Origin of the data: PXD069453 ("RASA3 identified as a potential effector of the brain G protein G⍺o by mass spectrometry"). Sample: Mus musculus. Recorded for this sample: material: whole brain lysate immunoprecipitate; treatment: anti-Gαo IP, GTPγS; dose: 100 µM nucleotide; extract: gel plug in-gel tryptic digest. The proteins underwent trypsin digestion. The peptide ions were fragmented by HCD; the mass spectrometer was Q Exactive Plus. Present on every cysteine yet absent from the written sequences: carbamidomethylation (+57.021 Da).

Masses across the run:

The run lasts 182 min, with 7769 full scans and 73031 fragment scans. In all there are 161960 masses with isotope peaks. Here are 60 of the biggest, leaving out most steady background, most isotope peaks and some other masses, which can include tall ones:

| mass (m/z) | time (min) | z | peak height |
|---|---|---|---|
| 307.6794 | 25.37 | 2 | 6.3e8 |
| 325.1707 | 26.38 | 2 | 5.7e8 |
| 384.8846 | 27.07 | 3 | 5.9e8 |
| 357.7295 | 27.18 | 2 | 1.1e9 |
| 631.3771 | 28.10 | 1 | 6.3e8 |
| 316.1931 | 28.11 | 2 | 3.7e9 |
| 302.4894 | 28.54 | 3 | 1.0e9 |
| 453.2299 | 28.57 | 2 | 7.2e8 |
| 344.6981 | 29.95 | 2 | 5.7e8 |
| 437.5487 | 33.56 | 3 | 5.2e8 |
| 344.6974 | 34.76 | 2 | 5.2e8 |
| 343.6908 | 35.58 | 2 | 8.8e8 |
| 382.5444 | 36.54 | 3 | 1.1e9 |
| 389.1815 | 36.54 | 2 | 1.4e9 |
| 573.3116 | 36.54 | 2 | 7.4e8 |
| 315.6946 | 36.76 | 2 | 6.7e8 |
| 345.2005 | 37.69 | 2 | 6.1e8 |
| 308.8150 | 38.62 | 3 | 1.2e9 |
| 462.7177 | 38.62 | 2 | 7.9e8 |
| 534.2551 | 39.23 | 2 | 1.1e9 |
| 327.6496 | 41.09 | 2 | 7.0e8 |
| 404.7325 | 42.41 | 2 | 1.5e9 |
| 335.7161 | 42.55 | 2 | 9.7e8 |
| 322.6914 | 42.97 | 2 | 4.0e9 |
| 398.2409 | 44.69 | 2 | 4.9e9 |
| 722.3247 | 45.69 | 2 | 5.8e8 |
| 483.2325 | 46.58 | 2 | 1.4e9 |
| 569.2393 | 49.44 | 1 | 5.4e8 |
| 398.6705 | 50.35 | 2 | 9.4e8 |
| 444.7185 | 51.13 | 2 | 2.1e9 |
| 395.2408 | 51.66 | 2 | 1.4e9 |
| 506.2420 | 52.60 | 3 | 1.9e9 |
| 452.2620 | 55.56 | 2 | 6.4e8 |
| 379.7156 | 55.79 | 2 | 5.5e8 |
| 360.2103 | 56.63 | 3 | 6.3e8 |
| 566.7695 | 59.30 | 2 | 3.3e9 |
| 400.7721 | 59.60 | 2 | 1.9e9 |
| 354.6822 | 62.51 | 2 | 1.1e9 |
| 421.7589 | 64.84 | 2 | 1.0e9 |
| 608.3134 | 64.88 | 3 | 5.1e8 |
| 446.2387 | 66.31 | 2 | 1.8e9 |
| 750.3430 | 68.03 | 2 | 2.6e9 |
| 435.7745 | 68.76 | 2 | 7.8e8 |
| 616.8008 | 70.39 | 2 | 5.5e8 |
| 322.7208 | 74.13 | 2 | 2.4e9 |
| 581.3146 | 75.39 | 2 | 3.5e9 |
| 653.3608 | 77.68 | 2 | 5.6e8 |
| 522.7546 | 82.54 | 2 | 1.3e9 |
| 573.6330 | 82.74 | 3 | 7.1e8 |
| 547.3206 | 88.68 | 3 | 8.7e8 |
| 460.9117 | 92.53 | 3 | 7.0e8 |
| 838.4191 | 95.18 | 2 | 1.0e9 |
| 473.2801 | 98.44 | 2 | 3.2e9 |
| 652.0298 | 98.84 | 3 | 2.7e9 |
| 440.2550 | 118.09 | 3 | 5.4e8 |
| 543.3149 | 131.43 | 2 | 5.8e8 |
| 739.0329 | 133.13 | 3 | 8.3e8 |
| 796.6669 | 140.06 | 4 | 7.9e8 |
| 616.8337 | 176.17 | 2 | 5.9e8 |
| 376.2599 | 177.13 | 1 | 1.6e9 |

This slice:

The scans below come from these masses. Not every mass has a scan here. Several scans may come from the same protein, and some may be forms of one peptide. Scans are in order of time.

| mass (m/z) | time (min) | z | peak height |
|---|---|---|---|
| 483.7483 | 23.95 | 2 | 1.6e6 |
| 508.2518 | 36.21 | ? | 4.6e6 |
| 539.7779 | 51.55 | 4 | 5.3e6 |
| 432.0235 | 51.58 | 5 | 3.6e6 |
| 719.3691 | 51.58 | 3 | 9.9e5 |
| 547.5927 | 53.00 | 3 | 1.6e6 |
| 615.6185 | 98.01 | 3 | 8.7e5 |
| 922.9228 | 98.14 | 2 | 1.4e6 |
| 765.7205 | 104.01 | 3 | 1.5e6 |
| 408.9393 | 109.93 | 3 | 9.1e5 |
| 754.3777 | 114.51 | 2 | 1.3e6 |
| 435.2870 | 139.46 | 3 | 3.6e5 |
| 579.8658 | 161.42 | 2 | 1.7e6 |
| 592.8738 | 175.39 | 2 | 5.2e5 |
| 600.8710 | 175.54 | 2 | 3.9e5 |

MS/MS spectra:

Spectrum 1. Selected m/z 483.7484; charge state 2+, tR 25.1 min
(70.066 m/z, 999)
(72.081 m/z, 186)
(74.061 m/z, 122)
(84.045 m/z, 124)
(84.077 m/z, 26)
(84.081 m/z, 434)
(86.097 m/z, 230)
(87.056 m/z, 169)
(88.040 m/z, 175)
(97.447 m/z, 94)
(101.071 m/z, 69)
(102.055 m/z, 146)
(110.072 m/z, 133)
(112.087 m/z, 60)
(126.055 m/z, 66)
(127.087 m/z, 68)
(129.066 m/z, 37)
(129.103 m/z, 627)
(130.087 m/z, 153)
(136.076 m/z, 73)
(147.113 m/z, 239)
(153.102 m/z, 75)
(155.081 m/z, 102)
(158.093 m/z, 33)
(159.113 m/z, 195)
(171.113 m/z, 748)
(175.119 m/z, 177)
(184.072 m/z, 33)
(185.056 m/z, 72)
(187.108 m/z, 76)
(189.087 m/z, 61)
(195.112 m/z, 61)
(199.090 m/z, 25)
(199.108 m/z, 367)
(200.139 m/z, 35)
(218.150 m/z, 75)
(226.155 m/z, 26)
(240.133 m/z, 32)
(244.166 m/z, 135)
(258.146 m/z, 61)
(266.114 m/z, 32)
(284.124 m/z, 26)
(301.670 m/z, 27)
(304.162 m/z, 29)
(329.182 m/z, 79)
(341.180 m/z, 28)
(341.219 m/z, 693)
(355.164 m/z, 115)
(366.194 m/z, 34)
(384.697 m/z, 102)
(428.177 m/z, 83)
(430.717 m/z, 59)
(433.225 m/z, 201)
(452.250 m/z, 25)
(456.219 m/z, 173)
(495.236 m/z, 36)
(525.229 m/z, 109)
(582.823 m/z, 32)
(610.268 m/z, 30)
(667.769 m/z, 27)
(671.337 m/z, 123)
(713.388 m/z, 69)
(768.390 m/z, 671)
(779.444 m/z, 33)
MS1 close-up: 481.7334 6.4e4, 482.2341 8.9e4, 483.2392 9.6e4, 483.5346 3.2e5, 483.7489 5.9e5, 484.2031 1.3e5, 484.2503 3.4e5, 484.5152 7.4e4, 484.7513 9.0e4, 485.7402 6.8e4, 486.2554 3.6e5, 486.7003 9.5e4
ID: TPPGSGEPPK
Probability correct: 99%
Ion assignments:
  70.066 imm P
  74.061 a1
  84.045 imm E-H2O
  84.081 imm K-NH3
  102.055 imm E
  127.087 int PG-CO
  129.103 y1-H2O
  130.087 y1-NH3
  147.113 y1
  155.081 int PG
  171.113 a2
  195.112 int PP
  199.108 b2
  226.155 y2-H2O
  244.166 y2
  266.114 int GEP-H2O
  284.124 int GEP
  341.219 y3
  384.697 y8++
  428.177 int PGSGE
  433.225 y9++
  452.250 y4-H2O
  525.229 int PPGSGE
  671.337 y7
  768.390 y8

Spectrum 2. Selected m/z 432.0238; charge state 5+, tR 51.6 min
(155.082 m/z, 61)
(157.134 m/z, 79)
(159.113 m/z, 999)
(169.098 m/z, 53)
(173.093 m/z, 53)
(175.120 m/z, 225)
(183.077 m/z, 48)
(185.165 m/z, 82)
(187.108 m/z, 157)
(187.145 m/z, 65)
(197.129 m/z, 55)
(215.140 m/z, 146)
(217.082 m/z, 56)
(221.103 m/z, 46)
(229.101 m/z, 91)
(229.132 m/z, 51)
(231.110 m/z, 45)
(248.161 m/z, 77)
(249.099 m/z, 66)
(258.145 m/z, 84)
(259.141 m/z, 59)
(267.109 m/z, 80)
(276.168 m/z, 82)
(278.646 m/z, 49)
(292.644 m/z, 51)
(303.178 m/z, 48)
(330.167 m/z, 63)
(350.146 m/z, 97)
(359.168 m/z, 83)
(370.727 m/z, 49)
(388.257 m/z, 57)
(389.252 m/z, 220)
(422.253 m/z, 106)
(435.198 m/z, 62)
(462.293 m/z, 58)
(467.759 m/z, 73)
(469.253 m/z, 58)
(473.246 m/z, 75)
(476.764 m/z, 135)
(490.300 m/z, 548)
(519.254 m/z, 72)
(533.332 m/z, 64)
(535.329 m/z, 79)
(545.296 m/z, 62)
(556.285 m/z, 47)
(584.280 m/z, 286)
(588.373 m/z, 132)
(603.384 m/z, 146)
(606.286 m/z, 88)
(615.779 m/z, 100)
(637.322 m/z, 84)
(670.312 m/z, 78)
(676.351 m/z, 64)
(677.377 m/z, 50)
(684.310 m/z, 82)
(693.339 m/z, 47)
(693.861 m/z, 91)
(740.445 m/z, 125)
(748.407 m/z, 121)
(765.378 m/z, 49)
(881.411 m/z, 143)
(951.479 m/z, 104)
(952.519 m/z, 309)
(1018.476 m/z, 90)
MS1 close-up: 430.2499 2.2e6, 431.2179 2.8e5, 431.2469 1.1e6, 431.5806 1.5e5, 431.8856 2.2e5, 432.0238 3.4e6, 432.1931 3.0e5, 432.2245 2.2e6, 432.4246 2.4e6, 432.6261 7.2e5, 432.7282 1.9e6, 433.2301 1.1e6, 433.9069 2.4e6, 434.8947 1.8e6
ID: SVDSRPQPAEHPDHLTITR
Probability correct: 99%
Ion assignments:
  159.113 a2
  169.098 b2-H2O
  175.120 y1
  187.108 b2
  187.145 int LT-CO
  197.129 int LT-H2O
  215.140 int LT
  249.099 int EH-H2O
  259.141 y2-NH3
  267.109 int EH
  276.168 y2
  350.146 int HPD
  359.168 int DSR
  370.727 y6++
  389.252 y3
  435.198 int PAEH
  467.759 y8-H2O++
  469.253 int SRPQ
  476.764 y8++
  490.300 y4
  545.296 y9++
  603.384 y5
  693.861 y12++
  740.445 y6
  952.519 y8

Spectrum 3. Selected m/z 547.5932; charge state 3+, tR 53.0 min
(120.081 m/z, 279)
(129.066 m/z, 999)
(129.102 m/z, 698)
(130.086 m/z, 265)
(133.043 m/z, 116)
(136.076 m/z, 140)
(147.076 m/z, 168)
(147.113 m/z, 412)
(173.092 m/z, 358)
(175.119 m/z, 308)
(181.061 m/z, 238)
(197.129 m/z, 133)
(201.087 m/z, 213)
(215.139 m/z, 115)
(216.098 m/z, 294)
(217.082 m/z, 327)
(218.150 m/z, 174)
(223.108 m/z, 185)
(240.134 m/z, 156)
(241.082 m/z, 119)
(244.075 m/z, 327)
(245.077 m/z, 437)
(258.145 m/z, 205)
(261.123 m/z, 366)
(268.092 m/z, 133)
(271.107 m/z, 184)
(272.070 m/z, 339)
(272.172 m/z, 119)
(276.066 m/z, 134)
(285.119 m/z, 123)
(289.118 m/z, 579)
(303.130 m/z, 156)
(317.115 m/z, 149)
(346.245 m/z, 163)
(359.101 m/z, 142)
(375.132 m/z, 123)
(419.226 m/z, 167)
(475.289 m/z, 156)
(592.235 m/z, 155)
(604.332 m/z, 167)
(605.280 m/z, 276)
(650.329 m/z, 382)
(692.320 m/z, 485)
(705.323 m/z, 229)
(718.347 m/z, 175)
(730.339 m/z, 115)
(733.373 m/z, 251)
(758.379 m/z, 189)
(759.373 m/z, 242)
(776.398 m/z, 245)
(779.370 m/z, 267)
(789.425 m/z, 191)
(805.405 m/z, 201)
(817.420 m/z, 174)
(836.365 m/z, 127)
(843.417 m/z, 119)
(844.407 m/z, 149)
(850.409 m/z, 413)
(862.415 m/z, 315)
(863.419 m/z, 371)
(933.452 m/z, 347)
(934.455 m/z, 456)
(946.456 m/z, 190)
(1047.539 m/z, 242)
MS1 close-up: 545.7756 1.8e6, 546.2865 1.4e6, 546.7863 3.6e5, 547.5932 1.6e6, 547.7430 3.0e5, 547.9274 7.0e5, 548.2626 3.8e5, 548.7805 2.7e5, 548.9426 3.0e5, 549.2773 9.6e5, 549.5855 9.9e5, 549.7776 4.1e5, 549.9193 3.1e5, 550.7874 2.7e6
ID: SKDTCIMISGESGAGK
Probability correct: 90%
Ion assignments:
  129.102 y1-H2O
  130.086 y1-NH3
  133.043 imm C(cam)
  147.113 y1
  258.145 y3-NH3
  419.226 y5
  592.235 b5
  692.320 y8
  705.323 b6
  805.405 y9
  836.365 b7

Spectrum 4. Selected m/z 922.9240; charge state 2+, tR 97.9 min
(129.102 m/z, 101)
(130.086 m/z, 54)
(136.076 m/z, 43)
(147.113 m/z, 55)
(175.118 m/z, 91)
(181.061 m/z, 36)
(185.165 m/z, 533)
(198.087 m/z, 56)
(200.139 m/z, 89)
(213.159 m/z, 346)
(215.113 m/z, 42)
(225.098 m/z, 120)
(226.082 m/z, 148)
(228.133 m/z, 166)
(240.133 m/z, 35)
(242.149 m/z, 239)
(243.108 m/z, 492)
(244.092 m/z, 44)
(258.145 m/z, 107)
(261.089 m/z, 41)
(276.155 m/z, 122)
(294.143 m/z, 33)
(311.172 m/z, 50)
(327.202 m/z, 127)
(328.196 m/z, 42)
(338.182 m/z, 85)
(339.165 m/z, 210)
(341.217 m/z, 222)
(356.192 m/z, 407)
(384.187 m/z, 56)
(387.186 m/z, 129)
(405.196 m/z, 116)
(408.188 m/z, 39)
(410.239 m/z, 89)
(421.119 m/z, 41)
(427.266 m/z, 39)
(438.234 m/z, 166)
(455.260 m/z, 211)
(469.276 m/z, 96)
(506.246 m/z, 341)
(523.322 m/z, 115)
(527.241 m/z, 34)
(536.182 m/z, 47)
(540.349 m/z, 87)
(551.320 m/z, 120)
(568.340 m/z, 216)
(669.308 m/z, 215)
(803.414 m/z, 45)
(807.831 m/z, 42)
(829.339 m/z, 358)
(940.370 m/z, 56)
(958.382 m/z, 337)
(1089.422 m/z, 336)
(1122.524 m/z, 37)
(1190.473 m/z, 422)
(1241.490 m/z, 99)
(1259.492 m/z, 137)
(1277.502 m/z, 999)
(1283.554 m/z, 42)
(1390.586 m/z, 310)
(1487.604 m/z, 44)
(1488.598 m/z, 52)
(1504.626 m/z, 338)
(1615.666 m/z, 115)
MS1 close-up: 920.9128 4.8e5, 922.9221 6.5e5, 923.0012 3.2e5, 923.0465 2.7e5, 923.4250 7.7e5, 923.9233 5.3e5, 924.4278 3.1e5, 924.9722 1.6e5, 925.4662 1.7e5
ID: VLQNLSTMECYTEEK
Probability correct: 99%
Ion assignments:
  129.102 y1-H2O
  130.086 y1-NH3
  136.076 imm Y
  147.113 y1
  185.165 a2
  200.139 int NL-CO
  213.159 b2
  215.113 int QN-CO
  228.133 int NL
  242.149 int LQ
  243.108 int QN
  258.145 y2-H2O
  261.089 int ME
  276.155 y2
  341.217 b3
  356.192 int LQN
  387.186 y3-H2O
  405.196 y3
  421.119 int MEC
  427.266 a4
  438.234 b4-NH3
  455.260 b4
  469.276 int LQNL
  506.246 y4
  540.349 a5
  551.320 b5-NH3
  568.340 b5
  669.308 y5
  829.339 y6
  940.370 y7-H2O
  958.382 y7
  1089.422 y8
  1190.473 y9
  1259.492 y10-H2O
  1277.502 y10
  1390.586 y11
  1487.604 y12-NH3
  1488.598 y12-NH3 iso1
  1504.626 y12
  1615.666 y13-NH3

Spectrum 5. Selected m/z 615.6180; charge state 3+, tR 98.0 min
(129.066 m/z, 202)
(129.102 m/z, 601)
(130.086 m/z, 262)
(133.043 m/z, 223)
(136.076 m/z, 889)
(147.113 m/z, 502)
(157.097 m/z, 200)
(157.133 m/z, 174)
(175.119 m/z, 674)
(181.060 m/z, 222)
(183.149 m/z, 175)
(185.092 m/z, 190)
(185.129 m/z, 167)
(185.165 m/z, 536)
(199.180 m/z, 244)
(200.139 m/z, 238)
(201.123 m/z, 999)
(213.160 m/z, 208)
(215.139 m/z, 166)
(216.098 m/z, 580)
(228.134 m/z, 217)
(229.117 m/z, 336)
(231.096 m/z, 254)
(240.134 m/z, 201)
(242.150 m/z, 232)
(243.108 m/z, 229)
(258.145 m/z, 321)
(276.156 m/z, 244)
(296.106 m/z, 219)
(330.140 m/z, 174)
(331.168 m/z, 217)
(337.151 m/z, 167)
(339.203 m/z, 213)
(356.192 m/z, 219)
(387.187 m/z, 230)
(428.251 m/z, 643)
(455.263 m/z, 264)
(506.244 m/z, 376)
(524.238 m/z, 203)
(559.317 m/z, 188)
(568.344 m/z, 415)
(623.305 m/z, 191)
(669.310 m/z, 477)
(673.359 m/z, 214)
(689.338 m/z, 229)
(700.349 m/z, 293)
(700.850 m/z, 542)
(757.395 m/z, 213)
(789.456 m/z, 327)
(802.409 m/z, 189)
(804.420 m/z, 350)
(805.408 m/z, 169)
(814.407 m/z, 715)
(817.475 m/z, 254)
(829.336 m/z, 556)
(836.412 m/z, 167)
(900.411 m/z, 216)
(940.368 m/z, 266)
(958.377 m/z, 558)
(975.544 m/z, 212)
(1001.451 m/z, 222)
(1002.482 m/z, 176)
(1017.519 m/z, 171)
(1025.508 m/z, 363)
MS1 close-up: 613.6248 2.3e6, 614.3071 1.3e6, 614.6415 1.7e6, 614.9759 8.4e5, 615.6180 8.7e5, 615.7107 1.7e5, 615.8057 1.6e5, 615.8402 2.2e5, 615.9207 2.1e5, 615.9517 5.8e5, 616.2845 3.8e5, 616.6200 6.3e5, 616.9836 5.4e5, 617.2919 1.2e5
The same neutral mass as scan 4, in a different charge state and at about the same time. Shared peaks include that scan's b4, b5, y1, y2, y4, y5, y6 and y7.
ID: VLQNLSTMECYTEEK
Probability correct: 99%
Ion assignments:
  129.102 y1-H2O
  130.086 y1-NH3
  133.043 imm C(cam)
  136.076 imm Y
  147.113 y1
  185.165 a2
  213.160 b2
  258.145 y2-H2O
  276.156 y2
  356.192 int LQN
  387.187 y3-H2O
  455.263 b4
  506.244 y4
  568.344 b5
  669.310 y5
  829.336 y6
  940.368 y7-H2O
  958.377 y7

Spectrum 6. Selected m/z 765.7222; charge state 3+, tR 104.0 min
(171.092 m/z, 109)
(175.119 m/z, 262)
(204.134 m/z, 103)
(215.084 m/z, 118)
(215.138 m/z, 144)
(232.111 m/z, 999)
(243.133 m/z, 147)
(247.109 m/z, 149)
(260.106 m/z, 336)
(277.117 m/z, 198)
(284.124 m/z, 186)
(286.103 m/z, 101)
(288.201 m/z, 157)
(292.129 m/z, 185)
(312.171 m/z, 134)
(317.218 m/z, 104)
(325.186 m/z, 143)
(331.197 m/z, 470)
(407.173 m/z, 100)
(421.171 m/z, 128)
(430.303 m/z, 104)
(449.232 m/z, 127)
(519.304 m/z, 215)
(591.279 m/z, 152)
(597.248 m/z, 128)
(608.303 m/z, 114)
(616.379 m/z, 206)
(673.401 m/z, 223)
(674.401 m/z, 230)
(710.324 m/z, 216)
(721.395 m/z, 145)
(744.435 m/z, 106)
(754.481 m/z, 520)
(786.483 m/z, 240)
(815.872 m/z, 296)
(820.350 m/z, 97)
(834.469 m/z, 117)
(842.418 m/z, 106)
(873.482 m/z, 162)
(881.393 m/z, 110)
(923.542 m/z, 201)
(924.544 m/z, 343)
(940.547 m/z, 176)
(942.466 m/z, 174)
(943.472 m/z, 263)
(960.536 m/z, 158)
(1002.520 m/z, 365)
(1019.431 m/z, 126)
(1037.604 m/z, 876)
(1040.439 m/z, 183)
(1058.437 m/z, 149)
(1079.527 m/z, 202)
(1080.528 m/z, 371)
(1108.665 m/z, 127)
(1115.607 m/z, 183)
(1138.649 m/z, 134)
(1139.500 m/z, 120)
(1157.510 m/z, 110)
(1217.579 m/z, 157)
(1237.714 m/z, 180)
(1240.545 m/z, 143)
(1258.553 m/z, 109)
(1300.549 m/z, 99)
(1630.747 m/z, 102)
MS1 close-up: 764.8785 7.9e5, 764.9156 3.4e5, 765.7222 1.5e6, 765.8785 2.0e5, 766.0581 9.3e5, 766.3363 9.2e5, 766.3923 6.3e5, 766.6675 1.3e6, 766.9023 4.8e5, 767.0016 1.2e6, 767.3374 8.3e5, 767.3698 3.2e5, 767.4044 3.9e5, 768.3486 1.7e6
ID: IEGCHICTSVTPGEPQVLLGK
Probability correct: 99%
Ion assignments:
  204.134 y2
  215.138 a2
  243.133 b2
  284.124 int PGE
  317.218 y3
  325.186 int PQV
  430.303 y4
  519.304 y10++
  597.248 b5
  608.303 int PGEPQV
  710.324 b6
  754.481 y7
  940.547 y9
  1037.604 y10
  1040.439 b9-H2O
  1058.437 b9
  1138.649 y11
  1139.500 b10-H2O
  1157.510 b10
  1237.714 y12
  1240.545 b11-H2O
  1258.553 b11

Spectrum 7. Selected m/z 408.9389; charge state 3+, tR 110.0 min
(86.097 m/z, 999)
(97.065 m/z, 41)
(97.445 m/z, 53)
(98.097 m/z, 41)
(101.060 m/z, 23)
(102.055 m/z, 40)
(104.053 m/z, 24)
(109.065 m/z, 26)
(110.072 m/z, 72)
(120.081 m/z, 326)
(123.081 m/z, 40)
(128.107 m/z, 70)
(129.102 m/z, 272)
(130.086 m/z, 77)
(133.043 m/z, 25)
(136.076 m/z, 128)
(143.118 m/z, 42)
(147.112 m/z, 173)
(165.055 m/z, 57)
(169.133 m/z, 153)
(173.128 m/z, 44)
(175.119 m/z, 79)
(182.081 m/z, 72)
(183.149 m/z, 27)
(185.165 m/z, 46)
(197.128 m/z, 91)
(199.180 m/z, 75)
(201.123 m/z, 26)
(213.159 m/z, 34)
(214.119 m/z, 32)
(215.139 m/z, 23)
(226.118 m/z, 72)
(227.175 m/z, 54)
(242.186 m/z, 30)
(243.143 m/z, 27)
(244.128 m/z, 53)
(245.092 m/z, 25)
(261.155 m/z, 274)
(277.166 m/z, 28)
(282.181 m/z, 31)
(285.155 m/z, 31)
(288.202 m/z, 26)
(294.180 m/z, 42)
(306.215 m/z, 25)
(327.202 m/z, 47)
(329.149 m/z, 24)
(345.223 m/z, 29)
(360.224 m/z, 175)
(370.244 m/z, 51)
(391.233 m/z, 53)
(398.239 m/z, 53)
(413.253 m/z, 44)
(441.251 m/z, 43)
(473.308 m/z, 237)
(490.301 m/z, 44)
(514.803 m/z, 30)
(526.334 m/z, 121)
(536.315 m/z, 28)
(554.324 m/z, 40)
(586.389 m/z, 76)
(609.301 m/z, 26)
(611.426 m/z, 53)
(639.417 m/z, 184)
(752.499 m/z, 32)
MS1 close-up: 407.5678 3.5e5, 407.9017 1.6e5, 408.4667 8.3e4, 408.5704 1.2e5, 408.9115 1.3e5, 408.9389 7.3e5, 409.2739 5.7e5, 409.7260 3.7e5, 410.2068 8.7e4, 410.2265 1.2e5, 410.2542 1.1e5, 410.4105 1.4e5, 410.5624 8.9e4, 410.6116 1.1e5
ID: LKGLGGLILVNK
Probability correct: 99%
Ion assignments:
  86.097 imm L/I
  129.102 y1-H2O
  130.086 y1-NH3
  147.112 y1
  185.165 int LV-CO
  199.180 int LI-CO
  213.159 int LV
  214.119 int VN
  227.175 int LI
  242.186 b2
  243.143 y2-H2O
  244.128 y2-NH3
  261.155 y2
  282.181 b3-NH3
  285.155 int GLGG
  327.202 int LVN
  360.224 y3
  473.308 y4
  526.334 b6
  586.389 y5
  611.426 a7
  639.417 b7
  752.499 b8

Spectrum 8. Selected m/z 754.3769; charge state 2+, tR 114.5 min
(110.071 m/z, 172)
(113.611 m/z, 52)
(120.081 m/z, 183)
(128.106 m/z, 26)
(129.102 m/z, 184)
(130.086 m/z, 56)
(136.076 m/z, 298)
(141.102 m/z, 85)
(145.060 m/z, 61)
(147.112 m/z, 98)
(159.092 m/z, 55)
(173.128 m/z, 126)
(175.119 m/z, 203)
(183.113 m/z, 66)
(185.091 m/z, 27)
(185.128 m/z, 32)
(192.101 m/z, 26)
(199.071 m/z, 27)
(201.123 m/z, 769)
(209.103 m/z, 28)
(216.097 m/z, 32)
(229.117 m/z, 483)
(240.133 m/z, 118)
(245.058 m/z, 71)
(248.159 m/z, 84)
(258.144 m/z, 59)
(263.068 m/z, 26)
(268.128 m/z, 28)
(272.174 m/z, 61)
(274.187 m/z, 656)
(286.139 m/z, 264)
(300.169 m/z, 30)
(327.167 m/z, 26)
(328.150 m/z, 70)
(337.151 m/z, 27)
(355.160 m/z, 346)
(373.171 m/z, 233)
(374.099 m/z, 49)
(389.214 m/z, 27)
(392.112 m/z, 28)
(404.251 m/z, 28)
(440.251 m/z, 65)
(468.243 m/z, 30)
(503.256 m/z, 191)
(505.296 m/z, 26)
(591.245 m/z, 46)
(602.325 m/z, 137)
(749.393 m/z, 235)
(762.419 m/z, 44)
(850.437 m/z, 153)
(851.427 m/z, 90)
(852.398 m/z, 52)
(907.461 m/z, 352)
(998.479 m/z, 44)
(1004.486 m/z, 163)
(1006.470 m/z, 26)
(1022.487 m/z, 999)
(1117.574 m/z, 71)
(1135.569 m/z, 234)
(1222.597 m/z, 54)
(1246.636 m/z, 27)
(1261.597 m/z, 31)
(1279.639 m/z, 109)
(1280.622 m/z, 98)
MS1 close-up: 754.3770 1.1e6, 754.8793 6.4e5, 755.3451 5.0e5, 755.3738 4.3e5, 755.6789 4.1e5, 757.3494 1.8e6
ID: DLGSLN[Deamidated]GTFVNDVR
Probability correct: 99%
Ion assignments:
  120.081 imm F
  145.060 int GS
  175.119 y1
  201.123 a2
  229.117 b2
  258.144 a3
  268.128 b3-H2O
  274.187 y2
  286.139 b3
  355.160 b4-H2O
  373.171 b4
  389.214 y3
  468.243 b5-H2O
  503.256 y4
  602.325 y5
  749.393 y6
  850.437 y7
  907.461 y8
  1004.486 y9-H2O
  1022.487 y9
  1135.569 y10
  1222.597 y11

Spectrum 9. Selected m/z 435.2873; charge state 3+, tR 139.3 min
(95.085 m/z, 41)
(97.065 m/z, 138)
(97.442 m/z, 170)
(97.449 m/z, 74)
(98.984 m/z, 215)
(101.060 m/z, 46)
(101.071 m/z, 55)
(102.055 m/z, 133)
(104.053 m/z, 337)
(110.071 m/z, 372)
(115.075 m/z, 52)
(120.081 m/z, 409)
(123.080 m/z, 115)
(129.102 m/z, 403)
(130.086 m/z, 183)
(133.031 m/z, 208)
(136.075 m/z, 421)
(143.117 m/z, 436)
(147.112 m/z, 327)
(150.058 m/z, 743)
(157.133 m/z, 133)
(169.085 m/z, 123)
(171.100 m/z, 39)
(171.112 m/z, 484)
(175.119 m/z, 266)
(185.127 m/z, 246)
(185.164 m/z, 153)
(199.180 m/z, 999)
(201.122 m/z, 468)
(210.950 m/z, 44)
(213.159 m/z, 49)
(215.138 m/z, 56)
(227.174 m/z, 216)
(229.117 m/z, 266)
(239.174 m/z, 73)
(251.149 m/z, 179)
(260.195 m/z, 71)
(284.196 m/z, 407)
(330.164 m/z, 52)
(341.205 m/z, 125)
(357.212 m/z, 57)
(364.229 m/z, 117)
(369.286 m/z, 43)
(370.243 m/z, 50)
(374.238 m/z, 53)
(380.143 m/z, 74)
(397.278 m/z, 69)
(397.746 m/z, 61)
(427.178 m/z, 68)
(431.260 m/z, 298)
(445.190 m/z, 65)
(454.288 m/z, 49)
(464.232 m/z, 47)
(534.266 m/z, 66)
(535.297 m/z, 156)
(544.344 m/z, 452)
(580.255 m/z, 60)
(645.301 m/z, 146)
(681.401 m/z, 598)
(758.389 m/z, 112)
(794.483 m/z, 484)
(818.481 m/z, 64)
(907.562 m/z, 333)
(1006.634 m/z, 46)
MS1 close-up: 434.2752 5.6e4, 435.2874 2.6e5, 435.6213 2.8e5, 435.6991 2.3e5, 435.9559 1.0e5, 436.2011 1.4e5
ID: ILAVILHLGNLK
Probability correct: 99%
Ion assignments:
  110.071 imm H
  129.102 y1-H2O
  130.086 y1-NH3
  147.112 y1
  199.180 a2
  227.174 b2
  260.195 y2
  284.196 int LAV
  341.205 y6++
  357.212 y3-NH3
  369.286 a4
  374.238 y3
  397.278 b4
  397.746 y7++
  431.260 y4
  454.288 y8++
  544.344 y5
  681.401 y6
  794.483 y7
  907.562 y8
  1006.634 y9

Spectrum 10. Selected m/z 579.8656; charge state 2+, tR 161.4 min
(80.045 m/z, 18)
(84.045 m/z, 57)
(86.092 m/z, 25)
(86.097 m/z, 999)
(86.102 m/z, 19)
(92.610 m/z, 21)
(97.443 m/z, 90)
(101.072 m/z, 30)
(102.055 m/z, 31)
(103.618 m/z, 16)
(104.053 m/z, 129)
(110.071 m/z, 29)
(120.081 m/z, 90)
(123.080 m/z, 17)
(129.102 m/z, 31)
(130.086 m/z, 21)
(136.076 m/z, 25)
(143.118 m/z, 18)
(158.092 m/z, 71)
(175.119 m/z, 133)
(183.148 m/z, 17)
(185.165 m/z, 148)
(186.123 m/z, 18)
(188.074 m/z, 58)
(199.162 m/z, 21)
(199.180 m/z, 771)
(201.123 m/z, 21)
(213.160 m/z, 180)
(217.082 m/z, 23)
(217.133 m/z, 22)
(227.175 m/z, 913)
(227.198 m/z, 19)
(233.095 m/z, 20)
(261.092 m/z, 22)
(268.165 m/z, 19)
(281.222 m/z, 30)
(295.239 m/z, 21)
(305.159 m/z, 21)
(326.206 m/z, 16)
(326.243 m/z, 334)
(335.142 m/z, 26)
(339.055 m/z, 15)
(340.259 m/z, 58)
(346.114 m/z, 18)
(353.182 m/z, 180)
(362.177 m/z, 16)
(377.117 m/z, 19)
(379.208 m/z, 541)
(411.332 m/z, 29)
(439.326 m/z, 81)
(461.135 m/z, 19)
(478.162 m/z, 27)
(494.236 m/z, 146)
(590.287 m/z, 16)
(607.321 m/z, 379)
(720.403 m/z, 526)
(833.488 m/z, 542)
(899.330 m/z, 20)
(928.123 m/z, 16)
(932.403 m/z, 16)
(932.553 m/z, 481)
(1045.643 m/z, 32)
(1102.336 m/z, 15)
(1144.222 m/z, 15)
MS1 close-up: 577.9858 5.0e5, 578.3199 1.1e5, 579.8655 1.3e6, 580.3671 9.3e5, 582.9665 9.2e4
ID: LLVLLLDGFR
Probability correct: 99%
Ion assignments:
  86.097 imm L/I
  120.081 imm F
  158.092 y1-NH3
  175.119 y1
  185.165 int LV-CO
  199.180 a2
  213.160 int LV
  227.175 b2
  305.159 y2-NH3
  326.243 b3
  340.259 int LLL
  379.208 y3
  411.332 a4
  439.326 b4
  494.236 y4
  590.287 y5-NH3
  607.321 y5
  720.403 y6
  833.488 y7
  932.553 y8
  1045.643 y9

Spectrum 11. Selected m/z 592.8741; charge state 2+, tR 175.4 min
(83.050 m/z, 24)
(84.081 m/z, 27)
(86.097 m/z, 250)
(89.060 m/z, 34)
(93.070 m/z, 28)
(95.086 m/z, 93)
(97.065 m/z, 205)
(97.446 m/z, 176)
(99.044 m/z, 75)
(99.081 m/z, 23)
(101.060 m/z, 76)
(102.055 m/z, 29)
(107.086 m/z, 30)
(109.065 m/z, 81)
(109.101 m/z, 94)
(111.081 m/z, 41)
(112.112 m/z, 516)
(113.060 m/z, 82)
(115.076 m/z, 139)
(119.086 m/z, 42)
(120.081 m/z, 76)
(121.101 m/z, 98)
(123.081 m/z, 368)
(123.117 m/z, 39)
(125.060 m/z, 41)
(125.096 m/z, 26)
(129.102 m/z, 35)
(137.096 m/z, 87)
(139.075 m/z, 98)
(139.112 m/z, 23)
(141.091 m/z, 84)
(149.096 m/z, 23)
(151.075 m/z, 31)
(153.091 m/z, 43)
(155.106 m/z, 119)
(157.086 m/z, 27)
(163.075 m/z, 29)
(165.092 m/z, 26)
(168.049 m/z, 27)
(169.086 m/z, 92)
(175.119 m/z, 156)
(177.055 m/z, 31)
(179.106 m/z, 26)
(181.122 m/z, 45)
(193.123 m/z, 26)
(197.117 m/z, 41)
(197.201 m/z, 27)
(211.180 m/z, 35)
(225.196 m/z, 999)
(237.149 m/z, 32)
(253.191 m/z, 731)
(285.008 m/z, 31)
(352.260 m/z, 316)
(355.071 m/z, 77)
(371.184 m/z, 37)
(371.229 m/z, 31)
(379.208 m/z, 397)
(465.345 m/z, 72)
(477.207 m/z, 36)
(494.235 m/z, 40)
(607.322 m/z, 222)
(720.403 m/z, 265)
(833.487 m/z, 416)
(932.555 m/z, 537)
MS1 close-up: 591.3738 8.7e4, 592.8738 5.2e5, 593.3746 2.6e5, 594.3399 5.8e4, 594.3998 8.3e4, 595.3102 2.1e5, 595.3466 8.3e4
Against scan 10, the neutral mass is about 26.02 Da heavier. Shared peaks include that scan's y1, y3, y4, y5, y6, y7 and y8. Moved by the same mass: scan 10's b2 to 253.191, b3 to 352.260, b4 to 465.345.
ID: [Delta:H(2)C(2)]-LLVLLLDGFR
Probability correct: 85%
Lower-ranked matches: another sequence or form 15%
Ion assignments:
  86.097 imm L/I
  112.112 a1
  120.081 imm F
  175.119 y1
  225.196 a2
  253.191 b2
  352.260 b3
  379.208 y3
  465.345 b4
  477.207 y4-NH3
  494.235 y4
  607.322 y5
  720.403 y6
  833.487 y7
  932.555 y8

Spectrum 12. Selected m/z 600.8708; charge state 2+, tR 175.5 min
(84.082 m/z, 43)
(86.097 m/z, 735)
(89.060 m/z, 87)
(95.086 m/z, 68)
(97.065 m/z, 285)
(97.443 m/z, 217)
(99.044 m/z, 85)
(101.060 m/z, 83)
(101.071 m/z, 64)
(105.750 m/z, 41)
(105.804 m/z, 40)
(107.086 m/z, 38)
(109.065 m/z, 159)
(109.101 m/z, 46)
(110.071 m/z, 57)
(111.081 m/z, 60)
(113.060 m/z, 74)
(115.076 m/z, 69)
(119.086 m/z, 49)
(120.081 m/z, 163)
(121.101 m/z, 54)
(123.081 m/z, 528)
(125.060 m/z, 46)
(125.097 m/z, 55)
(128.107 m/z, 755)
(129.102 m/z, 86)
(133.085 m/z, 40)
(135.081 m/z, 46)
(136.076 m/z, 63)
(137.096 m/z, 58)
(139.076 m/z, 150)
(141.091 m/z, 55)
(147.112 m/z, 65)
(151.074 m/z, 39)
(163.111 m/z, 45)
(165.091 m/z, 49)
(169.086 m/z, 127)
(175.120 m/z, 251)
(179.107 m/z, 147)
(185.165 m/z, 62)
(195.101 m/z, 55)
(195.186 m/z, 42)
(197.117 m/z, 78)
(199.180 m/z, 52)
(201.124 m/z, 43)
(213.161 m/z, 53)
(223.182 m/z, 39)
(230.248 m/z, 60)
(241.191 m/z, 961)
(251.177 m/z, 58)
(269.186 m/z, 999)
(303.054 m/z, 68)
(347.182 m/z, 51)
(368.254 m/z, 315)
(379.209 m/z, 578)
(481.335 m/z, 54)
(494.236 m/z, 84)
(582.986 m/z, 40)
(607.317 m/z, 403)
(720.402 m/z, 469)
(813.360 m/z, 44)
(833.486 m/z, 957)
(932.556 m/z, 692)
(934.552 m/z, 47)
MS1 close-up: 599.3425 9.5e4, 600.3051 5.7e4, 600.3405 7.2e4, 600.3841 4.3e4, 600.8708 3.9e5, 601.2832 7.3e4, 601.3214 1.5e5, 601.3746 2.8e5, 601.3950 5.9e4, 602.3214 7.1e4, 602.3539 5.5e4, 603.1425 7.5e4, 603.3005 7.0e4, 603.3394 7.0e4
Against scan 10, the neutral mass is about 42.01 Da heavier. Shared peaks include that scan's y1, y3, y4, y5, y6, y7 and y8. Moved by the same mass: that scan's b2 to 269.186, b3 to 368.254, b4 to 481.335.
ID: [Acetyl]-LLVLLLDGFR
Probability correct: 75%
Lower-ranked matches: another sequence or form 25%
Ion assignments:
  86.097 imm L/I
  120.081 imm F
  128.107 a1
  175.120 y1
  185.165 int LV-CO
  213.161 int LV
  241.191 a2
  251.177 b2-H2O
  269.186 b2
  368.254 b3
  379.209 y3
  481.335 b4
  494.236 y4
  607.317 y5
  720.402 y6
  833.486 y7
  932.556 y8

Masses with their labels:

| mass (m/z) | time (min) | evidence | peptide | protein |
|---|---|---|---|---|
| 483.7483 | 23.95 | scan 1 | TPPGSGEPPK | Mapt |
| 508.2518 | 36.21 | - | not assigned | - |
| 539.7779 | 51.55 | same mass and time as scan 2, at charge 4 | SVDSRPQPAEHPDHLTITR | Cep170 |
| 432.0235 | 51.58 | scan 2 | SVDSRPQPAEHPDHLTITR | Cep170 |
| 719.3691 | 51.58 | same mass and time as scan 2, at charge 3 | SVDSRPQPAEHPDHLTITR | Cep170 |
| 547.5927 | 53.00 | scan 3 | SKDTCIMISGESGAGK | Myo1d |
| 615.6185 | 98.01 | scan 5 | VLQNLSTMECYTEEK | Kif21b |
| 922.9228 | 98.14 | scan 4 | VLQNLSTMECYTEEK | Kif21b |
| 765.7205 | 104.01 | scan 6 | IEGCHICTSVTPGEPQVLLGK | Kif21b |
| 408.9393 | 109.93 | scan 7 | LKGLGGLILVNK | Asrgl1 |
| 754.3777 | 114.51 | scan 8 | DLGSLN[Deamidated]GTFVNDVR | Cep170 (or a close relative) |
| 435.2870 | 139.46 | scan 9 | ILAVILHLGNLK | Myo1d |
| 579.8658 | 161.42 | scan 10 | LLVLLLDGFR | Enpp6 |
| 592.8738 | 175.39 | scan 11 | [Delta:H(2)C(2)]-LLVLLLDGFR | Enpp6 |
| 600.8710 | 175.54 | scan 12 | [Acetyl]-LLVLLLDGFR (uncertain) | Enpp6, if the peptide is right |

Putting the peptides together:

- Scans 2 and 8: 2 peptides of Centrosomal protein of 170 kDa (Cep170, Q6A065). These scans cover residues 59-72 and 1384-1402 of its 1588 residues. 1 of the peptides could also come from a close relative.
- Scans 3 and 9: 2 peptides of Unconventional myosin-Id (Myo1d, Q5SYD0). These scans cover residues 93-108 and 270-281 of its 1006 residues.
- Scans 4, 5 and 6: 2 peptides of Kinesin-like protein KIF21B (Kif21b, Q9QXL1). These scans cover residues 24-44 and 689-703 of its 1668 residues.